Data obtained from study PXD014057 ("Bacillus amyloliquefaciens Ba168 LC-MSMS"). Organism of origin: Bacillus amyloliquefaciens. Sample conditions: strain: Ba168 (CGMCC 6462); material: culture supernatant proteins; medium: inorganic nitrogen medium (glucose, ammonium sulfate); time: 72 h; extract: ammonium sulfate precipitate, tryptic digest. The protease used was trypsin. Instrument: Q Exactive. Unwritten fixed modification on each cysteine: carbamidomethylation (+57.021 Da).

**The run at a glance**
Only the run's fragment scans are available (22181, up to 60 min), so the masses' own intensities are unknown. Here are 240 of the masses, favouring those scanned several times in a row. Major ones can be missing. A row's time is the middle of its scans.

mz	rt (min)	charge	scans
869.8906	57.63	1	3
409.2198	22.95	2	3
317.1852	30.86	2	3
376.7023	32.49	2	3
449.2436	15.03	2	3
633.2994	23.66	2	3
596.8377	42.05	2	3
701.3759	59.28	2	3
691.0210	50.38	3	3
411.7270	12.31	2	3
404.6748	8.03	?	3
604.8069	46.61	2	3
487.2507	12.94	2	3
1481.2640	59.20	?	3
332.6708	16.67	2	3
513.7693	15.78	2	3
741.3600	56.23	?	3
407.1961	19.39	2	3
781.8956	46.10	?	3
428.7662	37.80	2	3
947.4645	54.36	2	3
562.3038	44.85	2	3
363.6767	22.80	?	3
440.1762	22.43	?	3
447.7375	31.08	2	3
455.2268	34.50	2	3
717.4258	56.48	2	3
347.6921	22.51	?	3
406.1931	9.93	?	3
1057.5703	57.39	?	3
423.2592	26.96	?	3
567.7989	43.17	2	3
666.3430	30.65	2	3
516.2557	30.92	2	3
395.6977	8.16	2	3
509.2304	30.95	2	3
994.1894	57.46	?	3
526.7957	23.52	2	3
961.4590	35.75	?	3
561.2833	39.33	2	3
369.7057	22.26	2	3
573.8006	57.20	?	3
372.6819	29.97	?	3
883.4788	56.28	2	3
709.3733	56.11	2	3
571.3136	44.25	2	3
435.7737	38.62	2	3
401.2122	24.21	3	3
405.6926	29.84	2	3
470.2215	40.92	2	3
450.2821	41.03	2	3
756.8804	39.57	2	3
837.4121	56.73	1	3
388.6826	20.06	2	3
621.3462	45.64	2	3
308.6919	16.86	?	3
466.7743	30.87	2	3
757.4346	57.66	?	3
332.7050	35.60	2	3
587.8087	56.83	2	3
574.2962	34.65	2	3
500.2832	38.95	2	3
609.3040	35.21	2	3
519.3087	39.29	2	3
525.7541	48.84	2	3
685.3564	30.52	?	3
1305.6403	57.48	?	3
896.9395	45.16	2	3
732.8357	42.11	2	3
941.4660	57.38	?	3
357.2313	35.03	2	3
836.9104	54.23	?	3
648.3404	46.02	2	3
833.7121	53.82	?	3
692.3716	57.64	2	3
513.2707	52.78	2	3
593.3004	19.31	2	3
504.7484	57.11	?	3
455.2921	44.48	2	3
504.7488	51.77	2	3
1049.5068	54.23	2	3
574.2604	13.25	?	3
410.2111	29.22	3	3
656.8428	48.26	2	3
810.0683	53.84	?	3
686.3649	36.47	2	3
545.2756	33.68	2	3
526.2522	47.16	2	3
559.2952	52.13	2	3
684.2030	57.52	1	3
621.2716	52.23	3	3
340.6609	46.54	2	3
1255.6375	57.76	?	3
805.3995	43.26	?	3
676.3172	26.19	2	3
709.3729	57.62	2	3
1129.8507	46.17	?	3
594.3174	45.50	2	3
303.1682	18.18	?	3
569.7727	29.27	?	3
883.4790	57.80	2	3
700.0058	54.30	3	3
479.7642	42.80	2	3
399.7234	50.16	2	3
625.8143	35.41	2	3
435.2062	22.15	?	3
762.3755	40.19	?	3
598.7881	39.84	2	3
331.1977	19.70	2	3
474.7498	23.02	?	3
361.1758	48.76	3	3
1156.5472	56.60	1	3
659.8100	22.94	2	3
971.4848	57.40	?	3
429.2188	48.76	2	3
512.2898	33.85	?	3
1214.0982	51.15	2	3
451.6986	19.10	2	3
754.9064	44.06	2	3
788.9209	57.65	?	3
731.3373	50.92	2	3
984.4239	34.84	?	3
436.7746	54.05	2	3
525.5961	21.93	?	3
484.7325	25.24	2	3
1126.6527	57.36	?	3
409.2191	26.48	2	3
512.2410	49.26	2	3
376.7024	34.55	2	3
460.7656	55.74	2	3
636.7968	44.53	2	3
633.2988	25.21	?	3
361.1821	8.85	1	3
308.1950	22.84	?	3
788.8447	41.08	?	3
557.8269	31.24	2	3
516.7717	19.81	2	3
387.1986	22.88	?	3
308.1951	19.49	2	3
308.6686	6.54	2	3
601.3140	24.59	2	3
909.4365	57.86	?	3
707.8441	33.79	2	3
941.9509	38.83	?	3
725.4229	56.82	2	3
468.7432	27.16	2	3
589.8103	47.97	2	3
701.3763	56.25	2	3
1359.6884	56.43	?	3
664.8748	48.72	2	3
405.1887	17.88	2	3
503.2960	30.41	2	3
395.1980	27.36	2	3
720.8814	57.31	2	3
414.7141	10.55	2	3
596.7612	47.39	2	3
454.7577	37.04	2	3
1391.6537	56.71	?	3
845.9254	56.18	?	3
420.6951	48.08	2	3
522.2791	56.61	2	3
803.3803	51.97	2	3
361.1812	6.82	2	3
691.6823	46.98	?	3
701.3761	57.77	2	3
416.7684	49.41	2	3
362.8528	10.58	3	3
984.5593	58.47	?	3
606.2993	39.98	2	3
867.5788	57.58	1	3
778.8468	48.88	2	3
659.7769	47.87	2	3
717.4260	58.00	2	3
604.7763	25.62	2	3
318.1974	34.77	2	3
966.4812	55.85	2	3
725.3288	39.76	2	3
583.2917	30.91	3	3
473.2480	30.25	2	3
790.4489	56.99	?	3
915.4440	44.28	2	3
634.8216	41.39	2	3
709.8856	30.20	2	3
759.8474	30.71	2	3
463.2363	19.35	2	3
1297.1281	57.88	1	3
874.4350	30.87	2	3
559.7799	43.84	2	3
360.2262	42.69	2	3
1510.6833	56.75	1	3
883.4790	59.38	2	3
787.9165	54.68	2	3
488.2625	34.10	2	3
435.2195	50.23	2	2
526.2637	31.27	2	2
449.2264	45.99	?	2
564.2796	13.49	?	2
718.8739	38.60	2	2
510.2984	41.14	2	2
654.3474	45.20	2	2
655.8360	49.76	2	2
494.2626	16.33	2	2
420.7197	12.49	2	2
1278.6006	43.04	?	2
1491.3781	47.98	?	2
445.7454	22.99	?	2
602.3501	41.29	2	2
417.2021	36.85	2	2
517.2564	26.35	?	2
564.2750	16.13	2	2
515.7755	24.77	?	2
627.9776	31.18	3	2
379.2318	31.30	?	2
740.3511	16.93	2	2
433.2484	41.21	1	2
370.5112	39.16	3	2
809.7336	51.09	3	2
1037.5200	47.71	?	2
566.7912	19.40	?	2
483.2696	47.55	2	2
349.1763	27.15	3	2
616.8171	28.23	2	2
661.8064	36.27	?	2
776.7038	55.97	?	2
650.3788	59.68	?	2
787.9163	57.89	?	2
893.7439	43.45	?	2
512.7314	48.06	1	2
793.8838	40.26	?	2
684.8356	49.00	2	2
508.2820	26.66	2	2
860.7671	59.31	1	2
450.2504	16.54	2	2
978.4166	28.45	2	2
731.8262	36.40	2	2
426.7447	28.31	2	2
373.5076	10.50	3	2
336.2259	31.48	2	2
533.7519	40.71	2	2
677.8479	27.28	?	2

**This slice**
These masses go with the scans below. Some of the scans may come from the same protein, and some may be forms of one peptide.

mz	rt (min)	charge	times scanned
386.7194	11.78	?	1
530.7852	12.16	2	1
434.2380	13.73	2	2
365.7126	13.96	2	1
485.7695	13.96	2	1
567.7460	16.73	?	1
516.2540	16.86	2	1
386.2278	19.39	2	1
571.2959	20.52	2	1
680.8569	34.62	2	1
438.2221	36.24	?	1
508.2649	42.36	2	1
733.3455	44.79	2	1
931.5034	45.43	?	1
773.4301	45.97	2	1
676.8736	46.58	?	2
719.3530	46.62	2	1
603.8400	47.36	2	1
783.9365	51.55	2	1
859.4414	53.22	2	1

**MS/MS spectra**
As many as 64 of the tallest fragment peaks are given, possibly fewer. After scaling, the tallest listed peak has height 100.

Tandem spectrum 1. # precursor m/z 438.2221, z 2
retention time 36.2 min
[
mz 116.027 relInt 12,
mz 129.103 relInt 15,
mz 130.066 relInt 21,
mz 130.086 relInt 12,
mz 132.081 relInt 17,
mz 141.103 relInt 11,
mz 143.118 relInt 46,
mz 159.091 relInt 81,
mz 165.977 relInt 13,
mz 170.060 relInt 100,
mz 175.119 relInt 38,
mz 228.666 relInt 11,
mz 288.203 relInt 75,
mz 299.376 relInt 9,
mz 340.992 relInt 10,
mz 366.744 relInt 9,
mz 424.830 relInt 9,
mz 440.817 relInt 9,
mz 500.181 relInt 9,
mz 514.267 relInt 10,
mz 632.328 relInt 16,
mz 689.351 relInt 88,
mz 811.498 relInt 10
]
Fragment assignments: imm W (159.091); y1+ (175.119); y2+ (288.203); y4-NH3+ (514.267); y5+ (632.328); y6+ (689.351)
Leading candidate: WGTQDLR (80%)
Protein: Glycine--tRNA ligase beta subunit (glyS, A0AAP7TAK8), if the peptide is right

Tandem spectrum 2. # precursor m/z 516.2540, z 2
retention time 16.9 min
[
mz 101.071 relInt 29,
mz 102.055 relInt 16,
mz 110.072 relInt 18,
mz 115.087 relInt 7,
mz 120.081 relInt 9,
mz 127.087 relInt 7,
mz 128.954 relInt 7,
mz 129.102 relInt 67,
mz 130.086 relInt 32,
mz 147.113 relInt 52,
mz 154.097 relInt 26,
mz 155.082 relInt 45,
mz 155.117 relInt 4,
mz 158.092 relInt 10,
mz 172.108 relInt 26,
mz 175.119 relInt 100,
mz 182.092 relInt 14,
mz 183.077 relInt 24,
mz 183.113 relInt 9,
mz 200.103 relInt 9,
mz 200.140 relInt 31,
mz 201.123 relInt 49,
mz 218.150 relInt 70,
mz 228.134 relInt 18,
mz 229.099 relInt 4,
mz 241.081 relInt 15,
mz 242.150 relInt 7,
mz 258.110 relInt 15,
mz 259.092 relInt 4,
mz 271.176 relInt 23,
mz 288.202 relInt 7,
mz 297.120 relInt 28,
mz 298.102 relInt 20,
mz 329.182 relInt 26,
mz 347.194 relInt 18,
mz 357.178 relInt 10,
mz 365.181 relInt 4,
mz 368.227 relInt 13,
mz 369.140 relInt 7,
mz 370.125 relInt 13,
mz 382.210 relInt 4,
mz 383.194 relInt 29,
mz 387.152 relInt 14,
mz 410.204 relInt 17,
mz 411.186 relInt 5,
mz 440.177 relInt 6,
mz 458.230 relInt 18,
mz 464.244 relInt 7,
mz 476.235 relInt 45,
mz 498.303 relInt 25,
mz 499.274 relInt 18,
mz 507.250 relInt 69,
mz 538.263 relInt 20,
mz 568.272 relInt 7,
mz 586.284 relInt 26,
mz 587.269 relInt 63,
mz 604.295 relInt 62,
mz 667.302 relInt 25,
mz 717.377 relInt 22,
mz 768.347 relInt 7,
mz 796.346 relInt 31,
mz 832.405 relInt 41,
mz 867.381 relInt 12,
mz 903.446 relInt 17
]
Fragment assignments: a1+ (101.071); imm E (102.055); y1-H2O+ (129.102); y1-NH3+ (130.086); y1+ (147.113); a2+ (172.108); b2-H2O+ (182.092); b2-NH3+ (183.077); b2+ (200.103); y2-H2O+ (200.140); y2-NH3+ (201.123); y2+ (218.150); int. EE-H2O (241.081); int. IQ (242.150); int. QE (258.110); int. EE (259.092); b3-H2O+ (297.120); b3-NH3+ (298.102); y3-H2O+ (329.182); y3+ (347.194); int. DIQ (357.178); int. QEE-H2O (369.140); int. QEE (387.152); b4-H2O+ (410.204); b4-NH3+ (411.186); y4+ (476.235); precursor-H2O++ (507.250); b5-H2O+ (538.263); y5-H2O+ (586.284); y5-NH3+ (587.269); y5+ (604.295); b6-H2O+ (667.302); y6+ (717.377); b7-H2O+ (796.346); y7+ (832.405); b8-H2O+ (867.381); y8+ (903.446)
Leading candidate: QADIQEEAK (99%)
Protein: Glycine--tRNA ligase beta subunit (glyS, A0AAP7TAK8)

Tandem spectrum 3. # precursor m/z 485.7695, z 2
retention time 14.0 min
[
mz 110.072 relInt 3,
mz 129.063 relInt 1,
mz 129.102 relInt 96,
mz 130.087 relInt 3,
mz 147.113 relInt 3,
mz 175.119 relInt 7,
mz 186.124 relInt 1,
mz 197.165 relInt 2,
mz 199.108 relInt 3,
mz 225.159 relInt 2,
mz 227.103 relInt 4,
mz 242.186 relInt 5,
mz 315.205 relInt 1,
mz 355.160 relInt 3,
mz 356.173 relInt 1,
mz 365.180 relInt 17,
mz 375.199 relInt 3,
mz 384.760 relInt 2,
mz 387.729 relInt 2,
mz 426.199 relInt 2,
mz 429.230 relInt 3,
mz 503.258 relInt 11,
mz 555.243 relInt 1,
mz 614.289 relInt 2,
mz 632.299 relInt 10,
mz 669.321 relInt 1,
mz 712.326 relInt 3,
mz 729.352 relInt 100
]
Fragment assignments: no assignments
Leading candidate: no confident match

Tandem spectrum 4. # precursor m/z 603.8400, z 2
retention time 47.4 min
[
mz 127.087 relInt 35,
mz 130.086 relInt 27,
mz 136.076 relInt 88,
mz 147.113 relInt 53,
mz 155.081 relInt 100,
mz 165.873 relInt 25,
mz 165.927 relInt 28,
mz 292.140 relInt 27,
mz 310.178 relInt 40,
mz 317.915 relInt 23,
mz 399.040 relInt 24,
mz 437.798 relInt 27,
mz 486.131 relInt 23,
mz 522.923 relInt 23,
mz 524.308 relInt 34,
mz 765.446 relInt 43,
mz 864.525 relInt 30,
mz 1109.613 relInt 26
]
Fragment assignments: a2+ (127.087); y1-NH3+ (130.086); imm Y (136.076); y1+ (147.113); b2+ (155.081); y2+ (310.178); y4+ (524.308); y6+ (765.446); y7+ (864.525); y10+ (1109.613)
Leading candidate: PGSTVQLTIYK (99%)
Protein: YrpD family protein (PV946_11250, A0AAP3YEN8)

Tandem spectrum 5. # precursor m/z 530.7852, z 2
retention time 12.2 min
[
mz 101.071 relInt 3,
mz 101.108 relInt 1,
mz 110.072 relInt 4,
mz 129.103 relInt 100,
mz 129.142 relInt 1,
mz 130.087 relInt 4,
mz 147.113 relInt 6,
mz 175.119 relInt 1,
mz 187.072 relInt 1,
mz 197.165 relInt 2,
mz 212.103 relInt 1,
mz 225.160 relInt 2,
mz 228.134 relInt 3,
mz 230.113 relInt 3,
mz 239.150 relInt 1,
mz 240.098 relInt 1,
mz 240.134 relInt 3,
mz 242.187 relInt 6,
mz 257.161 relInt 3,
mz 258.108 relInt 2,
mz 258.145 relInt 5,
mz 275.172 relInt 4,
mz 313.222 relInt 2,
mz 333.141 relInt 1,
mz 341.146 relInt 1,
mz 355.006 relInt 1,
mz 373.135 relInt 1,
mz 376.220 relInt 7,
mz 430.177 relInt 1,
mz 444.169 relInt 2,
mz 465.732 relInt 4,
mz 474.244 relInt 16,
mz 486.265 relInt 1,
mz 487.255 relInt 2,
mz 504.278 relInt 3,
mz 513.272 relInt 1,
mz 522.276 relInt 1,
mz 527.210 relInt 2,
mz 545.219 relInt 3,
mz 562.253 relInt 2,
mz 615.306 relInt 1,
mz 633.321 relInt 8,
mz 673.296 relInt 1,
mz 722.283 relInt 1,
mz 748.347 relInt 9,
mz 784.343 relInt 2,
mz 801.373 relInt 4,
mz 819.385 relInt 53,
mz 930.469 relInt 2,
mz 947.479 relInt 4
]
Fragment assignments: imm Q (101.071); imm K (101.108); y1-H2O+ (129.103); y1-NH3+ (130.087); y1+ (147.113); int. AD (187.072); int. QT-H2O (212.103); b2-NH3+ (225.160); int. QT (230.113); int. EQ-H2O (240.098); b2+ (242.187); y2-H2O+ (257.161); int. EQ (258.108); y2-NH3+ (258.145); y2+ (275.172); b3+ (313.222); int. DEQ (373.135); y3+ (376.220); y8-NH3++ (465.732); y8++ (474.244); y4-H2O+ (486.265); y4-NH3+ (487.255); y4+ (504.278); precursor-NH3++ (522.276); y5-H2O+ (615.306); y5+ (633.321); y6+ (748.347); y7-H2O+ (801.373); y7+ (819.385); y8+ (947.479)
Leading candidate: LKADEQTQK (99%)
Protein: Glycine--tRNA ligase beta subunit (glyS, A0AAP7TAK8)

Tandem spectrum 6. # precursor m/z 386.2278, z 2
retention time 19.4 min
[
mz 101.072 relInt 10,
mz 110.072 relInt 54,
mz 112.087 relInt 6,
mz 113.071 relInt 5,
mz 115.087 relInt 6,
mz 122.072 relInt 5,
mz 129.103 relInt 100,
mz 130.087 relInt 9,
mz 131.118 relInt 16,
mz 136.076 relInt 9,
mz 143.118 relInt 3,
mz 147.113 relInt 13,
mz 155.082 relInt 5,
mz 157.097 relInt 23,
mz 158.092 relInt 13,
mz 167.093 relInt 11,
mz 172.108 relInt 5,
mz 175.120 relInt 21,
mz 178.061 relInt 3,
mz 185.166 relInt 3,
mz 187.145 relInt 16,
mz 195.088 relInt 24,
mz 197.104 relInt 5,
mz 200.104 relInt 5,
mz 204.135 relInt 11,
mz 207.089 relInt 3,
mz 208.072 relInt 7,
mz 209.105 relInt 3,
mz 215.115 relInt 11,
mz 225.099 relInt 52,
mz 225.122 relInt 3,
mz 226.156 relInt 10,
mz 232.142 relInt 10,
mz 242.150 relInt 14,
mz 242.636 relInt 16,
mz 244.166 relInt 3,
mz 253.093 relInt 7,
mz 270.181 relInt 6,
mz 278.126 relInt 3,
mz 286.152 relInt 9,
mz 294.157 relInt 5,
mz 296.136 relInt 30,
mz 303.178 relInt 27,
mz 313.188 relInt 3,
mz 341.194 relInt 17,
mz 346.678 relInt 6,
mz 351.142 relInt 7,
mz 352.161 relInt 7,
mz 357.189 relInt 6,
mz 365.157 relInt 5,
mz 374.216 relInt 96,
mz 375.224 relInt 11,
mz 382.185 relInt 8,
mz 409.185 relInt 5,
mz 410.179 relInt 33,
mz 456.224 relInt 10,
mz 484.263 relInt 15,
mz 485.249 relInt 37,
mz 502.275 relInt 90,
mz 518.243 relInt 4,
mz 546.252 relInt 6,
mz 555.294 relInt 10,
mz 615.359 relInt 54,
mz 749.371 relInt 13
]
Fragment assignments: imm Q (101.072); imm R-NH3 (112.087); a2+ (129.103); b2+ (157.097); y1-NH3+ (158.092); int. QA-CO (172.108); y1+ (175.120); int. QA (200.104); y2-NH3+ (215.115); y2+ (232.142); int. IQ (242.150); b3+ (270.181); y3-NH3+ (286.152); y3+ (303.178); int. IQA (313.188); y4-NH3+ (357.189); y4+ (374.216); y5-NH3+ (485.249); y5+ (502.275); y6+ (615.359)
Leading candidate: GVIQAAGR (99%)
Protein: Spore coat protein GerQ (gerQ, A0AAP3YD76)
Another precursor seems to contribute: SHANIGTIGHVDHGK [z=4] - y1+ (147.113); y2+ (204.135); b2+ (225.099); b3+ (296.136); y3+ (341.194); b4+ (410.179); y4+ (456.224); y5+ (555.294); y7+ (749.371)

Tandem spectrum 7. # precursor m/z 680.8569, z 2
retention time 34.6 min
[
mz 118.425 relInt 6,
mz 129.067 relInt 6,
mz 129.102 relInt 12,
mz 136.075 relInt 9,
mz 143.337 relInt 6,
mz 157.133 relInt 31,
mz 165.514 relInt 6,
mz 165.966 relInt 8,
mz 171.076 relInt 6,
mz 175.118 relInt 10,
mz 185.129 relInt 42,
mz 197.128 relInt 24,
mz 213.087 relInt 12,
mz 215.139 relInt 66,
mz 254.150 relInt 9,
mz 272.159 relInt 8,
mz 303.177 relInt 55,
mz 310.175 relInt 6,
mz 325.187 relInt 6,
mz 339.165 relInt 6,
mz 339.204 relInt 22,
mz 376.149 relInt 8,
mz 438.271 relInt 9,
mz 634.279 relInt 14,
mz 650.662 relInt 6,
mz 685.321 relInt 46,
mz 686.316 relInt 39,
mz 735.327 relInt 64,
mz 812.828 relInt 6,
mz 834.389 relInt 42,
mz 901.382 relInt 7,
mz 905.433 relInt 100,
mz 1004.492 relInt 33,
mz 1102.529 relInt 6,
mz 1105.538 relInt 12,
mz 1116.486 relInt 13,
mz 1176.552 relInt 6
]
Fragment assignments: a2+ (157.133); y1+ (175.118); b2+ (185.129); int. ATV-H2O (254.150); int. ATV (272.159); y2+ (303.177); b4-H2O+ (339.204); b5-H2O+ (438.271); y5+ (634.279); y6+ (735.327); y7+ (834.389); y8+ (905.433); y9+ (1004.492); y10+ (1105.538)
Leading candidate: ALATVAVTSEDQR (99%)
Protein: YrpD family protein (PV946_11250, A0AAP3YEN8)

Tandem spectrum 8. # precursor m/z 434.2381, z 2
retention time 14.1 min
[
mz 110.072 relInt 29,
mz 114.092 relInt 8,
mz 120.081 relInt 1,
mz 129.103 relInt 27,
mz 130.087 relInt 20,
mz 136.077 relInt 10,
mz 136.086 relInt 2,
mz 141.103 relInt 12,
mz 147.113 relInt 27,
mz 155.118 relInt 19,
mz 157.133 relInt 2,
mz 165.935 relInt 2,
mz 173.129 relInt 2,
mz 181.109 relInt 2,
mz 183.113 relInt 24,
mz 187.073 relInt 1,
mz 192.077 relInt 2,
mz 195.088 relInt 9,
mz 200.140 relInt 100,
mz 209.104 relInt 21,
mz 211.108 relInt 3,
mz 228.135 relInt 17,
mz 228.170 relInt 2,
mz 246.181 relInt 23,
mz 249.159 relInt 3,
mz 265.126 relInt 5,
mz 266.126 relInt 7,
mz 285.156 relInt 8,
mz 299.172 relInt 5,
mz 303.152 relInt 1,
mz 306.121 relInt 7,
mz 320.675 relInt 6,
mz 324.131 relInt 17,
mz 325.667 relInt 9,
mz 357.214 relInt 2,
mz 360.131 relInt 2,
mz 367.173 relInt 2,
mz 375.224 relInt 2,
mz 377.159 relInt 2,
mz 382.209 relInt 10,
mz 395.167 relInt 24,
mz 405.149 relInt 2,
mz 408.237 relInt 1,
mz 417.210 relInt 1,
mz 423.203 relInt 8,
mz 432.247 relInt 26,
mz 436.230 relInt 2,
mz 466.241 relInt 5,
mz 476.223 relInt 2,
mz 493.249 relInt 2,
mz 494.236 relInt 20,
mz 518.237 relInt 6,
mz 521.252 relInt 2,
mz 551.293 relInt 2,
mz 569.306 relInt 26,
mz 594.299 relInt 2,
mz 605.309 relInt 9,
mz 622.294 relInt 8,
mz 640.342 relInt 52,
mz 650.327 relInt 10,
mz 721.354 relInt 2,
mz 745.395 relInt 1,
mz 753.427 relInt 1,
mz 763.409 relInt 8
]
Fragment assignments: imm H (110.072); y1-H2O+ (129.103); y1-NH3+ (130.087); y1+ (147.113); int. AH-CO (181.109); int. GE (187.073); int. HG (195.088); a2+ (200.140); int. AH (209.104); b2-NH3+ (211.108); b2+ (228.135); y2-H2O+ (228.170); y2+ (246.181); int. AHG (266.126); y5++ (285.156); b3+ (299.172); int. HGE-H2O (306.121); y6++ (320.675); int. HGE (324.131); y3-H2O+ (357.214); y3+ (375.224); int. AHGE (395.167); a4+ (408.237); y4+ (432.247); b4+ (436.230); b5-NH3+ (476.223); b5+ (493.249); y5-H2O+ (551.293); y5+ (569.306); a6+ (594.299); b6+ (622.294); y6+ (640.342); b7+ (721.354); y7+ (753.427)
Leading candidate: NIAHGEVK (99%)
Protein: Glycine--tRNA ligase beta subunit (glyS, A0AAP7TAK8)

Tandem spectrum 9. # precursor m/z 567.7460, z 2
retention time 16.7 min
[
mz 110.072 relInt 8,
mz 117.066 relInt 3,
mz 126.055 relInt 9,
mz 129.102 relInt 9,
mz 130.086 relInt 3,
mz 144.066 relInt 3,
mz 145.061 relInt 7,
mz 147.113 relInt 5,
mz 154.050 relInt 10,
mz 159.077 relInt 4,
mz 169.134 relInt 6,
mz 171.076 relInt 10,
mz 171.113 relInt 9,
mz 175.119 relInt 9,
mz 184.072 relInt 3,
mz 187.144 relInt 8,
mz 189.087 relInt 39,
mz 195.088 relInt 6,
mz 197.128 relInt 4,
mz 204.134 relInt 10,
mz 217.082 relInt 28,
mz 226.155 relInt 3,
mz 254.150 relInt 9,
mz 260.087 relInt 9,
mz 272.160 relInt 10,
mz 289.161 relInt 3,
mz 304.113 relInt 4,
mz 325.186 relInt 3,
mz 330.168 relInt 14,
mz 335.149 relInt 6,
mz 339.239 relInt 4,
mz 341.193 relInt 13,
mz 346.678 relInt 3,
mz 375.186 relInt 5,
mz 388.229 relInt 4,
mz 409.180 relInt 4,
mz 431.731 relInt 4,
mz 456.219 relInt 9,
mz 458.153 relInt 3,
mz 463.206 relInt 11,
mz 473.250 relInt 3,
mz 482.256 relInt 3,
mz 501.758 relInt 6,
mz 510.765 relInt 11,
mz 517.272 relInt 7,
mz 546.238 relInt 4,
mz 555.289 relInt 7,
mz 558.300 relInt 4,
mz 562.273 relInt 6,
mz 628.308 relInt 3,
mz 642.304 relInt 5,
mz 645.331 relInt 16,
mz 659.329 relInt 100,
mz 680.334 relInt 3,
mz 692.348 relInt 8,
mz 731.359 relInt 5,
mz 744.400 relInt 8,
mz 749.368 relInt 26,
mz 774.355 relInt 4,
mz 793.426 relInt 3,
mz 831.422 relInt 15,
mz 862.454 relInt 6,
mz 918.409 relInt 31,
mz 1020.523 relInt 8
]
Fragment assignments: int. PV-CO (169.134); y1+ (175.119); a2+ (189.087); int. PV (197.128); b2+ (217.082); int. SGD (260.087); b3+ (304.113); int. PVQ (325.186); y5++ (330.168); y2+ (335.149); b5-H2O+ (458.153); y3+ (463.206); y4+ (562.273); y5-NH3+ (642.304); y5+ (659.329); y6+ (774.355); y8+ (918.409)
Leading candidate: SESGDPVQCR (99%)
Protein: Adenosylmethionine-8-amino-7-oxononanoate aminotransferase (bioA, A0AAP7N8K2)
Another precursor seems to contribute: GSGTSVQEVNR [z=2] - b2+ (145.061); y2+ (289.161); y3+ (388.229); y4+ (517.272); y5+ (645.331); y6+ (744.400)

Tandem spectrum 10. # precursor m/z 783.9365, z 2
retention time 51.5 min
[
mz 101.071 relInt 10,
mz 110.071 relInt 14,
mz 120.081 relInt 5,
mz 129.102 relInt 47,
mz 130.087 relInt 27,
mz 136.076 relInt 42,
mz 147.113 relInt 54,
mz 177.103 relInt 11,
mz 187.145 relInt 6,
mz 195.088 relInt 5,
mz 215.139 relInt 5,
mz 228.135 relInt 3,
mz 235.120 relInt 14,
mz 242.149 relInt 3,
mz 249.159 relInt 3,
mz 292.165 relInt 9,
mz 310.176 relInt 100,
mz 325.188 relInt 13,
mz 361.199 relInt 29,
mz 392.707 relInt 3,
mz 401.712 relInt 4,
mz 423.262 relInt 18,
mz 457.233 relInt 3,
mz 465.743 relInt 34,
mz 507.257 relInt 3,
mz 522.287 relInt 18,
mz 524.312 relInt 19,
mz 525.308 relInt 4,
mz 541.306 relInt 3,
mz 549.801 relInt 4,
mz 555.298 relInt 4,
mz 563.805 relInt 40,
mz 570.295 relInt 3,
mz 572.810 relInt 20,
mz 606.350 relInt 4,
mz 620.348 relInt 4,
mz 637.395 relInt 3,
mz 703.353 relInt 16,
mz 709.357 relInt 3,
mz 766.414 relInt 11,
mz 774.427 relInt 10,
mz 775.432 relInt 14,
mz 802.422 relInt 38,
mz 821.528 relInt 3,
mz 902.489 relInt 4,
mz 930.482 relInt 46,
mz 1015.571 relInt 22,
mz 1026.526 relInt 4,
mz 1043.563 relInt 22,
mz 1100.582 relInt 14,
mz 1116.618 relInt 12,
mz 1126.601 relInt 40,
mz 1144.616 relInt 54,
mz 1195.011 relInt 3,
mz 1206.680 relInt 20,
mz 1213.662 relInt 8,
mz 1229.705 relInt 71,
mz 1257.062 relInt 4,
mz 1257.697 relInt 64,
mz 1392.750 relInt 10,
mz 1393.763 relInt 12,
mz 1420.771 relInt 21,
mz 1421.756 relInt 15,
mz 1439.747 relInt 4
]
Against scan 4, the neutral mass is about 360.19 Da heavier. Shared peaks include scan 4's y1+, y2+ and y4+.
Fragment assignments: imm Q (101.071); imm F (120.081); y1-H2O+ (129.102); y1-NH3+ (130.087); imm Y (136.076); y1+ (147.113); a2+ (177.103); int. LT-CO (187.145); int. LT (215.139); int. VQ (228.135); int. QL (242.149); y2-H2O+ (292.165); y2+ (310.176); b3+ (361.199); b8-H2O++ (392.707); b8++ (401.712); y3+ (423.262); b9-NH3++ (457.233); b9++ (465.743); b10++ (522.287); y4+ (524.312); b11-H2O++ (563.805); b11++ (572.810); b12-H2O++ (620.348); y5+ (637.395); b7+ (703.353); a8+ (774.427); precursor-NH3++ (775.432); b8+ (802.422); a9+ (902.489); b9+ (930.482); a10+ (1015.571); b10-NH3+ (1026.526); b10+ (1043.563); a11+ (1116.618); b11-H2O+ (1126.601); b11+ (1144.616); y11+ (1206.680); a12+ (1229.705); b12+ (1257.697); b13+ (1420.771)
Leading candidate: GFRPGSTVQLTIYK (99%)
Protein: YrpD family protein (PV946_11250, A0AAP3YEN8)

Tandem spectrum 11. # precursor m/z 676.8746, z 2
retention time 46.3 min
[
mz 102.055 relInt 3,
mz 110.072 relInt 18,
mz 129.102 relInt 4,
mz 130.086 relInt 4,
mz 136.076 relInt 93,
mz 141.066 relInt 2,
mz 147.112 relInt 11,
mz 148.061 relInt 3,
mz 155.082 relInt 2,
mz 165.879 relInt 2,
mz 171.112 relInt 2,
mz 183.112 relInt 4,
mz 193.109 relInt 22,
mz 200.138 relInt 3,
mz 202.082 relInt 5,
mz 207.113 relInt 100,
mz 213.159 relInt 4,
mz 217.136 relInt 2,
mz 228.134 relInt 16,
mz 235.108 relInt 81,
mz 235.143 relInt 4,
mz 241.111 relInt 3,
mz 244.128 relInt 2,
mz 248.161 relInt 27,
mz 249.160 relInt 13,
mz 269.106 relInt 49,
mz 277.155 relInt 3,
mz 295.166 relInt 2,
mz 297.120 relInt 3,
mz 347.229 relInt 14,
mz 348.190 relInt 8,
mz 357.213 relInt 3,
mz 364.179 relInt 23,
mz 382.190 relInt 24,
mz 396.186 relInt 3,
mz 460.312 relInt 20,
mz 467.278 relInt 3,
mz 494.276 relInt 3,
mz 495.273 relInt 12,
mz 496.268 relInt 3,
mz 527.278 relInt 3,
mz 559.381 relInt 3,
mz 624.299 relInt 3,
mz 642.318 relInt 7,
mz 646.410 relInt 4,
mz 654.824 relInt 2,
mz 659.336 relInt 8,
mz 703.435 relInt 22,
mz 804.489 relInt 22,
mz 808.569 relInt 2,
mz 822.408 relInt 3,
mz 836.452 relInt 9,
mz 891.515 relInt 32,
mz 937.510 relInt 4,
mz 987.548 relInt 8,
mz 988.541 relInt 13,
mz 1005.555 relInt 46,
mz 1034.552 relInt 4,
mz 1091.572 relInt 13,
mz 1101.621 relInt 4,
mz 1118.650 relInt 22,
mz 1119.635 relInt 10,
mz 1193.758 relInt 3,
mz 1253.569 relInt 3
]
Fragment assignments: y1-H2O+ (129.102); y1-NH3+ (130.086); imm Y (136.076); y1+ (147.112); int. LN-CO (200.138); int. NS (202.082); a2+ (207.113); int. VL (213.159); int. LN (228.134); b2+ (235.108); int. GSV (244.128); y2+ (248.161); int. YL-CO (249.160); int. YL (277.155); y3+ (347.229); b3+ (348.190); int. GSVL (357.213); y4+ (460.312); y10-H2O++ (494.276); y5+ (559.381); y6+ (646.410); y7+ (703.435); y8+ (804.489); y9+ (891.515); y10-H2O+ (987.548); y10-NH3+ (988.541); y10+ (1005.555); y11-NH3+ (1101.621); y11+ (1118.650)
Leading candidate: AYLNSTGSVLVTK (99%)
Protein: YrpD family protein (PV946_11250, A0AAP3YEN8)

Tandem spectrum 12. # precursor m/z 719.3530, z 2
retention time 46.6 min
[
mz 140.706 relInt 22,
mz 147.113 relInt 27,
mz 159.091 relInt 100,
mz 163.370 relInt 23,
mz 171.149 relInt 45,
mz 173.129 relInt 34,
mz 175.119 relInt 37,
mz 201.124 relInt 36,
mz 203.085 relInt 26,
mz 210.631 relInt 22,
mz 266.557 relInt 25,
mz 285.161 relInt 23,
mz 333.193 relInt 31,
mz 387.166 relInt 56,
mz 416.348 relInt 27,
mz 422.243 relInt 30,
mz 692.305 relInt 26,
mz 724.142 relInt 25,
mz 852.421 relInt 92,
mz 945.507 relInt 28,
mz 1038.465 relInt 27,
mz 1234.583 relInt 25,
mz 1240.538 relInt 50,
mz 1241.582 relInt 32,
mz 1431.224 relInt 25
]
Fragment assignments: no assignments
Leading candidate: not identified

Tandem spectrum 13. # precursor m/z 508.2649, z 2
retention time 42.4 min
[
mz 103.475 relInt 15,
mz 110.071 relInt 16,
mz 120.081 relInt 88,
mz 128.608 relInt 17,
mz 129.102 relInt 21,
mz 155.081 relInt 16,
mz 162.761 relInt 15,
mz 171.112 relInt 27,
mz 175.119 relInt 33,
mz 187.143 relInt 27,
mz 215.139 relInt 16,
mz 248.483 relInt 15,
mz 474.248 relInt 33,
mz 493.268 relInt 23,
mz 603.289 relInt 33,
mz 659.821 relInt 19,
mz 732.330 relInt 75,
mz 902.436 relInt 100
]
Fragment assignments: b2+ (171.112); y1+ (175.119); y4+ (474.248); y5+ (603.289); y6+ (732.330); y8+ (902.436)
Leading candidate: IGLEEMPAR (99%)
Protein: Glycine--tRNA ligase beta subunit (glyS, A0AAP7TAK8)

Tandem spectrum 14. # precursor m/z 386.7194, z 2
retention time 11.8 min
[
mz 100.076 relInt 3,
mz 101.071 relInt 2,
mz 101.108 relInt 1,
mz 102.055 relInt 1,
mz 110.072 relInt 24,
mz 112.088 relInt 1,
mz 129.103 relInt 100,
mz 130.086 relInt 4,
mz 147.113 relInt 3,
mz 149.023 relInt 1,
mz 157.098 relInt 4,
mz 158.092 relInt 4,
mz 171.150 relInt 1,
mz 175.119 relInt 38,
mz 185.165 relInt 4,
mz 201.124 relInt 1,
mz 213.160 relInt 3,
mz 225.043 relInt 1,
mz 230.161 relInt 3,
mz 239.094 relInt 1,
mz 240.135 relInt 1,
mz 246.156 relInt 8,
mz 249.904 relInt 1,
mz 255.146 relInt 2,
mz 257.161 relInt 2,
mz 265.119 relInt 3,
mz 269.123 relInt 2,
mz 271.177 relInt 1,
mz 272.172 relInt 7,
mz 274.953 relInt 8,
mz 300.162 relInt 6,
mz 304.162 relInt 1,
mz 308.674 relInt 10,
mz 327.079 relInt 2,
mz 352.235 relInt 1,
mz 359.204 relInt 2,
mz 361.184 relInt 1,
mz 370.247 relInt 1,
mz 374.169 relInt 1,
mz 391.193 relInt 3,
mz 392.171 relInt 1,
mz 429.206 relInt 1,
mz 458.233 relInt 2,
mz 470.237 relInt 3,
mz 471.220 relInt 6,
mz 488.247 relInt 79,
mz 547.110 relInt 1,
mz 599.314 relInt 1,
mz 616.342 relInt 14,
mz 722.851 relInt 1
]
Fragment assignments: imm K (101.108); imm E (102.055); imm R-NH3 (112.088); a2+ (129.103); b2+ (157.098); y1-NH3+ (158.092); y1+ (175.119); y5-NH3++ (300.162); y2+ (304.162); y5++ (308.674); y3-NH3+ (374.169); y3+ (391.193); y4-H2O+ (470.237); y4-NH3+ (471.220); y4+ (488.247); y5-NH3+ (599.314); y5+ (616.342)
Leading candidate: GVKPSER (90%)
Protein: ABC transporter ATP-binding protein (BKP66_10695, A0AAP7N4V4)

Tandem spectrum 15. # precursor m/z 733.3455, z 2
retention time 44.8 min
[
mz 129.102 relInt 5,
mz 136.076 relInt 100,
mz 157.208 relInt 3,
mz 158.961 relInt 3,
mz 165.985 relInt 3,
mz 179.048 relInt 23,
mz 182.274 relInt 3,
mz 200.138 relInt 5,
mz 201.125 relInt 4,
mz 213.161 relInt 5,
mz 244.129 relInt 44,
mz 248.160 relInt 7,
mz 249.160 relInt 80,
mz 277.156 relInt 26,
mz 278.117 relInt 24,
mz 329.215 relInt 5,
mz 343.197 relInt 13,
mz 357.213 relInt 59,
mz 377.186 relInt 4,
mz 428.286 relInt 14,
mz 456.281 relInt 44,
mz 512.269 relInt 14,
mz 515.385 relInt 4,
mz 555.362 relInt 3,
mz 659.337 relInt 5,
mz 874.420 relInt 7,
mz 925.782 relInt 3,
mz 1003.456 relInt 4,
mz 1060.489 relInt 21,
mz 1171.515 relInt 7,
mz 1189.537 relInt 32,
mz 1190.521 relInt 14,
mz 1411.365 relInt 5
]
Fragment assignments: y1-H2O+ (129.102); imm Y (136.076); y2+ (248.160); a2+ (249.160); b2+ (277.156); y4+ (512.269); y5+ (659.337); y7+ (874.420); y8+ (1003.456); y9+ (1060.489); y10-H2O+ (1171.515); y10+ (1189.537)
Leading candidate: YLEGESQFTYTK (99%)
Protein: YrpD family protein (PV946_11250, A0AAP3YEN8)

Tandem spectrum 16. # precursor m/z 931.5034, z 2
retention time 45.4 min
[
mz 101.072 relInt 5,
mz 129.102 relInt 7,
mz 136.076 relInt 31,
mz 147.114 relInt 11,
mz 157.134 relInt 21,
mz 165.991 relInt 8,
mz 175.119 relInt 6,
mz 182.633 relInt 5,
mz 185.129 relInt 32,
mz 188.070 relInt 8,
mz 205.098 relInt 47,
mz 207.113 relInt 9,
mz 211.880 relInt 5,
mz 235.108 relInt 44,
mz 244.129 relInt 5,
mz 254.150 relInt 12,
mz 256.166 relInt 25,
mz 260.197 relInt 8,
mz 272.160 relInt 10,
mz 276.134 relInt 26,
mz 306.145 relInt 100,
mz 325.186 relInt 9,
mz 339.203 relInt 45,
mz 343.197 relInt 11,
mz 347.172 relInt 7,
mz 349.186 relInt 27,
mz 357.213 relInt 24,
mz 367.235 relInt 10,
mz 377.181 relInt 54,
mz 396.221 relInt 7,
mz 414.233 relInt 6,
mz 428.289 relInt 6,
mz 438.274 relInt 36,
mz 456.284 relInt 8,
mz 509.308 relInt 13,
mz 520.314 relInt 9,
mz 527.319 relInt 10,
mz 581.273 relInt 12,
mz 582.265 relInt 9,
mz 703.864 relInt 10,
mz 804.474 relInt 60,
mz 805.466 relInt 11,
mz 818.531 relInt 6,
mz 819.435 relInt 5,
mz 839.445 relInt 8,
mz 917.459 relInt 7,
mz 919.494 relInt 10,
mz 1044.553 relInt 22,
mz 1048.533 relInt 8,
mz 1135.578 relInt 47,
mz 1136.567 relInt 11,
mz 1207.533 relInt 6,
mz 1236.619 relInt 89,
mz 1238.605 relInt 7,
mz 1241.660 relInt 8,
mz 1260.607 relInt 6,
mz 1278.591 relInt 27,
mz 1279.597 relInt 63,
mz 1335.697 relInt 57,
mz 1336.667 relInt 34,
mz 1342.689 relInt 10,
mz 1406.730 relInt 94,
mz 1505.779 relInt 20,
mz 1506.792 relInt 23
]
Compared with scan 7, the neutral mass is about 501.29 Da heavier. Shared peaks include that scan's b2+. Moved by the same mass: scan 7's y2+ to 804.474 (y6+ here), y5+ to 1135.578 (y9+ here), y6+ to 1236.619 (y10+ here), y7+ to 1335.697 (y11+ here), y8+ to 1406.730 (y12+ here).
Fragment assignments: imm Q (101.072); y1-H2O+ (129.102); imm Y (136.076); y1+ (147.114); a2+ (157.134); b2+ (185.129); int. ATV-H2O (254.150); b3+ (256.166); y2+ (260.197); int. ATV (272.160); b4-H2O+ (339.203); int. ATVA (343.197); b4+ (357.213); a5+ (428.289); b5-H2O+ (438.274); b5+ (456.284); b6-H2O+ (509.308); y4+ (520.314); b6+ (527.319); y12++ (703.864); y6+ (804.474); y15++ (839.445); y7+ (919.494); y8+ (1048.533); y9+ (1135.578); y10+ (1236.619); y11+ (1335.697); b13+ (1342.689); y12+ (1406.730); y13+ (1505.779); y13+ M+1 (1506.792)
Leading candidate: ALATVAVTSEDQRPYIK (99%)
Protein: YrpD family protein (PV946_11250, A0AAP3YEN8)

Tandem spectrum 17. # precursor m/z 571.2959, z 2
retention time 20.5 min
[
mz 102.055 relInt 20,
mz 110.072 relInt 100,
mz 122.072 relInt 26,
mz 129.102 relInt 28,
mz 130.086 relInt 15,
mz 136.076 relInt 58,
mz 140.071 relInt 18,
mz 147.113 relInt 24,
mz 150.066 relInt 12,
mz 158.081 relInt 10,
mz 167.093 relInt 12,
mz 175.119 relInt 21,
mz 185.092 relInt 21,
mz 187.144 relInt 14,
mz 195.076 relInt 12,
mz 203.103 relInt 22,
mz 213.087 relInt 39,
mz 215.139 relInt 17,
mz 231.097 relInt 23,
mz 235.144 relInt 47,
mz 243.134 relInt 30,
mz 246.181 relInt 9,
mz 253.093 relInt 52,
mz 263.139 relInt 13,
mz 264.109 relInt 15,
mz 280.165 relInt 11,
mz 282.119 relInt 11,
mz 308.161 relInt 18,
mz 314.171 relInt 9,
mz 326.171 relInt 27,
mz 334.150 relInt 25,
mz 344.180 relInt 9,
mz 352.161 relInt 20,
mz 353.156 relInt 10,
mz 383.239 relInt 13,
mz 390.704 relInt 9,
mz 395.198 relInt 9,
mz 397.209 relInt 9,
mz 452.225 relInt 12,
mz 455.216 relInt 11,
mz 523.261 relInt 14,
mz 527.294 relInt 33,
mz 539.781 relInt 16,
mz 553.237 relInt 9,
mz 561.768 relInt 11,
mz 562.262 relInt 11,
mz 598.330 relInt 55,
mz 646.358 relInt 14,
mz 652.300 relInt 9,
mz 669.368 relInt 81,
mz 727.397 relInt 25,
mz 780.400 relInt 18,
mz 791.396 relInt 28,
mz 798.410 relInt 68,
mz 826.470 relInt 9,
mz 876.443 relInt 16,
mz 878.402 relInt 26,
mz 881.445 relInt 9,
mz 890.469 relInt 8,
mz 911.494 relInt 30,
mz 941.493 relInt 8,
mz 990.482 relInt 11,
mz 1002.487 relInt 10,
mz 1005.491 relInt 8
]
Fragment assignments: a1+ (102.055); imm H (110.072); y1-H2O+ (129.102); y1-NH3+ (130.086); y1+ (147.113); int. TL-CO (187.144); a2+ (203.103); b2-H2O+ (213.087); int. TL (215.139); b2+ (231.097); int. LE (243.134); y2+ (246.181); int. GSH-H2O (264.109); int. GSH (282.119); int. LEA (314.171); b3-H2O+ (326.171); b3+ (344.180); int. AGSH (353.156); y3+ (383.239); y8-H2O++ (390.704); b4-H2O+ (455.216); y5+ (527.294); y6+ (598.330); y7+ (669.368); y8-H2O+ (780.400); y8+ (798.410); b9-H2O+ (878.402); y9+ (911.494)
Leading candidate: ETLEAAGSHVK (99%)
Protein: N-acetylmuramic acid 6-phosphate etherase (murQ, A0AAP3YH13)
Another precursor seems to contribute: HDVPEGIM(+15.99)TK [z=2] - b2+ (253.093); b3+ (352.161); y3+ (395.198); y7+ (791.396); y8+ (890.469); y9+ (1005.491)

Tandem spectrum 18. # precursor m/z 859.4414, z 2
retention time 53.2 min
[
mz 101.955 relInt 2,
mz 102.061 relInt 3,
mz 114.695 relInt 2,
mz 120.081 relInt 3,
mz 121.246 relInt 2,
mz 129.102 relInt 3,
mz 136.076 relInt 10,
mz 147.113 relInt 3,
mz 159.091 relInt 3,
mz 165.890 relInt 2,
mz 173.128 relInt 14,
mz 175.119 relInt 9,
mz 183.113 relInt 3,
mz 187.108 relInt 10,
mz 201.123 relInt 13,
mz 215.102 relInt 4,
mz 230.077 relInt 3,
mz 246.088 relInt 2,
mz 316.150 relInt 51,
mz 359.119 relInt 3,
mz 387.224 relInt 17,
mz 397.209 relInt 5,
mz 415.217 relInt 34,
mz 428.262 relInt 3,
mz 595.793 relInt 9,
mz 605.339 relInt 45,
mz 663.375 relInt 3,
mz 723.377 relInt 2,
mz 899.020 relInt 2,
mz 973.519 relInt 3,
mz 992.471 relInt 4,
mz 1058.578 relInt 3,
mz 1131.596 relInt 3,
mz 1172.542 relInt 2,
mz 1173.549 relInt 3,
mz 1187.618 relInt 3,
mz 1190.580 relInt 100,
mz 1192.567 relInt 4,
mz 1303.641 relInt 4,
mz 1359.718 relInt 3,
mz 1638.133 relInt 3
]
Fragment assignments: imm Y (136.076); a2+ (173.128); y1+ (175.119); b2-H2O+ (183.113); int. DV-CO (187.108); b2+ (201.123); int. DV (215.102); b3+ (316.150); a4+ (387.224); b4-H2O+ (397.209); b4+ (415.217); y11++ (595.793); y5+ (605.339); y9+ (992.471); y11-NH3+ (1173.549); y11+ (1190.580); b12-H2O+ (1192.567)
Leading candidate: SIDVIPTGSQDPYGLR (90%)
Protein: Glycine--tRNA ligase beta subunit (glyS, A0AAP7TAK8)

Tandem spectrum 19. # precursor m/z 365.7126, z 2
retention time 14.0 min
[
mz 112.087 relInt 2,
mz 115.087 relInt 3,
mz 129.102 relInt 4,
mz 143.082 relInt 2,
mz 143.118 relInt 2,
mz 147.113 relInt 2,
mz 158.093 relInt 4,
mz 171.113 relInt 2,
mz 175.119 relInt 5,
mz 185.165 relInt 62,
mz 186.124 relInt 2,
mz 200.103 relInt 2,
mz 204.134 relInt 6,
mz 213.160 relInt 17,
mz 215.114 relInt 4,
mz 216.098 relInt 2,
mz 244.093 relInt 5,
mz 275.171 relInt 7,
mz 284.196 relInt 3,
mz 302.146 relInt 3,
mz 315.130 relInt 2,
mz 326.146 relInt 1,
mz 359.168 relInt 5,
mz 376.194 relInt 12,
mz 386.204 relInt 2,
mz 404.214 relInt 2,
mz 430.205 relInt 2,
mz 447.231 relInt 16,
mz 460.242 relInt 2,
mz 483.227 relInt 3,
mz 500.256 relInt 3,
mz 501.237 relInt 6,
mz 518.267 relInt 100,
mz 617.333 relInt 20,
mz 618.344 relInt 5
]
Fragment assignments: imm R-NH3 (112.087); int. AA-CO (115.087); int. AA (143.082); int. VA-CO (143.118); y1-NH3+ (158.093); int. VA (171.113); y1+ (175.119); a2+ (185.165); int. AAG (200.103); b2+ (213.160); y2-NH3+ (215.114); int. AGS (216.098); b3+ (284.196); y3-NH3+ (302.146); y4-NH3+ (359.168); y4+ (376.194); y5-NH3+ (430.205); y5+ (447.231); y6-H2O+ (500.256); y6-NH3+ (501.237); y6+ (518.267); y7+ (617.333)
Leading candidate: IVAAGSGR (99%)
Protein: Co-chaperonin GroES (groES, A0A9Q3LKM9)

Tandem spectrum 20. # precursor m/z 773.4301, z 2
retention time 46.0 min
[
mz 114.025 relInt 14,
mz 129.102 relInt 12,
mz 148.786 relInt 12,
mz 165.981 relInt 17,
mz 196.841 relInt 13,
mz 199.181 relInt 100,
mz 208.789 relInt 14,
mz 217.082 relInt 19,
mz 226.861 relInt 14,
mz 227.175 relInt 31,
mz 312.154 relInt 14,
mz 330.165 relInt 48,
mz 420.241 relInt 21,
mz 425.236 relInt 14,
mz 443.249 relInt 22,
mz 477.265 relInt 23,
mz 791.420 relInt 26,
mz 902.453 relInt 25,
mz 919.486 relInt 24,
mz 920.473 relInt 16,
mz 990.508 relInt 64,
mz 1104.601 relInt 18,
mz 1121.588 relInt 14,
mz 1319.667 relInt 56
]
Fragment assignments: y1-H2O+ (129.102); a2+ (199.181); int. SE (217.082); b2+ (227.175); int. ISE-H2O (312.154); int. ISE (330.165); y4+ (420.241); b4-H2O+ (425.236); b4+ (443.249); y5+ (477.265); y8+ (791.420); y9-NH3+ (902.453); y9+ (919.486); y10+ (990.508); y13+ (1319.667)
Leading candidate: IISELAQTNVGSVSK (99%)
Protein: YrpD family protein (PV946_11250, A0AAP3YEN8)

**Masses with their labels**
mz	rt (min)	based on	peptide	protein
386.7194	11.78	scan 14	GVKPSER	ABC transporter ATP-binding protein (A0AAP7N4V4)
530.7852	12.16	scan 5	LKADEQTQK	glyS
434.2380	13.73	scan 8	NIAHGEVK	glyS
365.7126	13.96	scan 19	IVAAGSGR	groES
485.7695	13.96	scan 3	no label	-
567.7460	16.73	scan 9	SESGDPVQCR	bioA
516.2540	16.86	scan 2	QADIQEEAK	glyS
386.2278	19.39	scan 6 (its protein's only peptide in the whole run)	GVIQAAGR	gerQ (rests on one peptide)
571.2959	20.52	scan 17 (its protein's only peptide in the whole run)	ETLEAAGSHVK	murQ (rests on one peptide)
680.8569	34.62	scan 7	ALATVAVTSEDQR	YrpD family protein (A0AAP3YEN8)
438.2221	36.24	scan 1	WGTQDLR (uncertain)	glyS, if the peptide is right
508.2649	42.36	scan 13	IGLEEMPAR	glyS
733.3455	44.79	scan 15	YLEGESQFTYTK	YrpD family protein (A0AAP3YEN8)
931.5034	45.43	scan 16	ALATVAVTSEDQRPYIK	YrpD family protein (A0AAP3YEN8)
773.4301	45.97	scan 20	IISELAQTNVGSVSK	YrpD family protein (A0AAP3YEN8)
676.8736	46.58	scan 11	AYLNSTGSVLVTK	YrpD family protein (A0AAP3YEN8)
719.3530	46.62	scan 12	no label	-
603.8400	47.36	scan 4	PGSTVQLTIYK	YrpD family protein (A0AAP3YEN8)
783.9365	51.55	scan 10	GFRPGSTVQLTIYK	YrpD family protein (A0AAP3YEN8)
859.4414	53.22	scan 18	SIDVIPTGSQDPYGLR	glyS

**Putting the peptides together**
- Scans 2, 5, 8, 13 and 18: 5 peptides of Glycine--tRNA ligase beta subunit (glyS, A0AAP7TAK8). These scans cover residues 10-18, 39-46, 65-73, 376-384 and 466-481 of its 679 residues. Scan 1 may belong here too.
- Scans 4, 7, 10, 11, 15, 16 and 20: 7 peptides of YrpD family protein (PV946_11250, A0AAP3YEN8). These scans cover residues 47-59, 114-139, 161-175 and 178-194 of its 236 residues.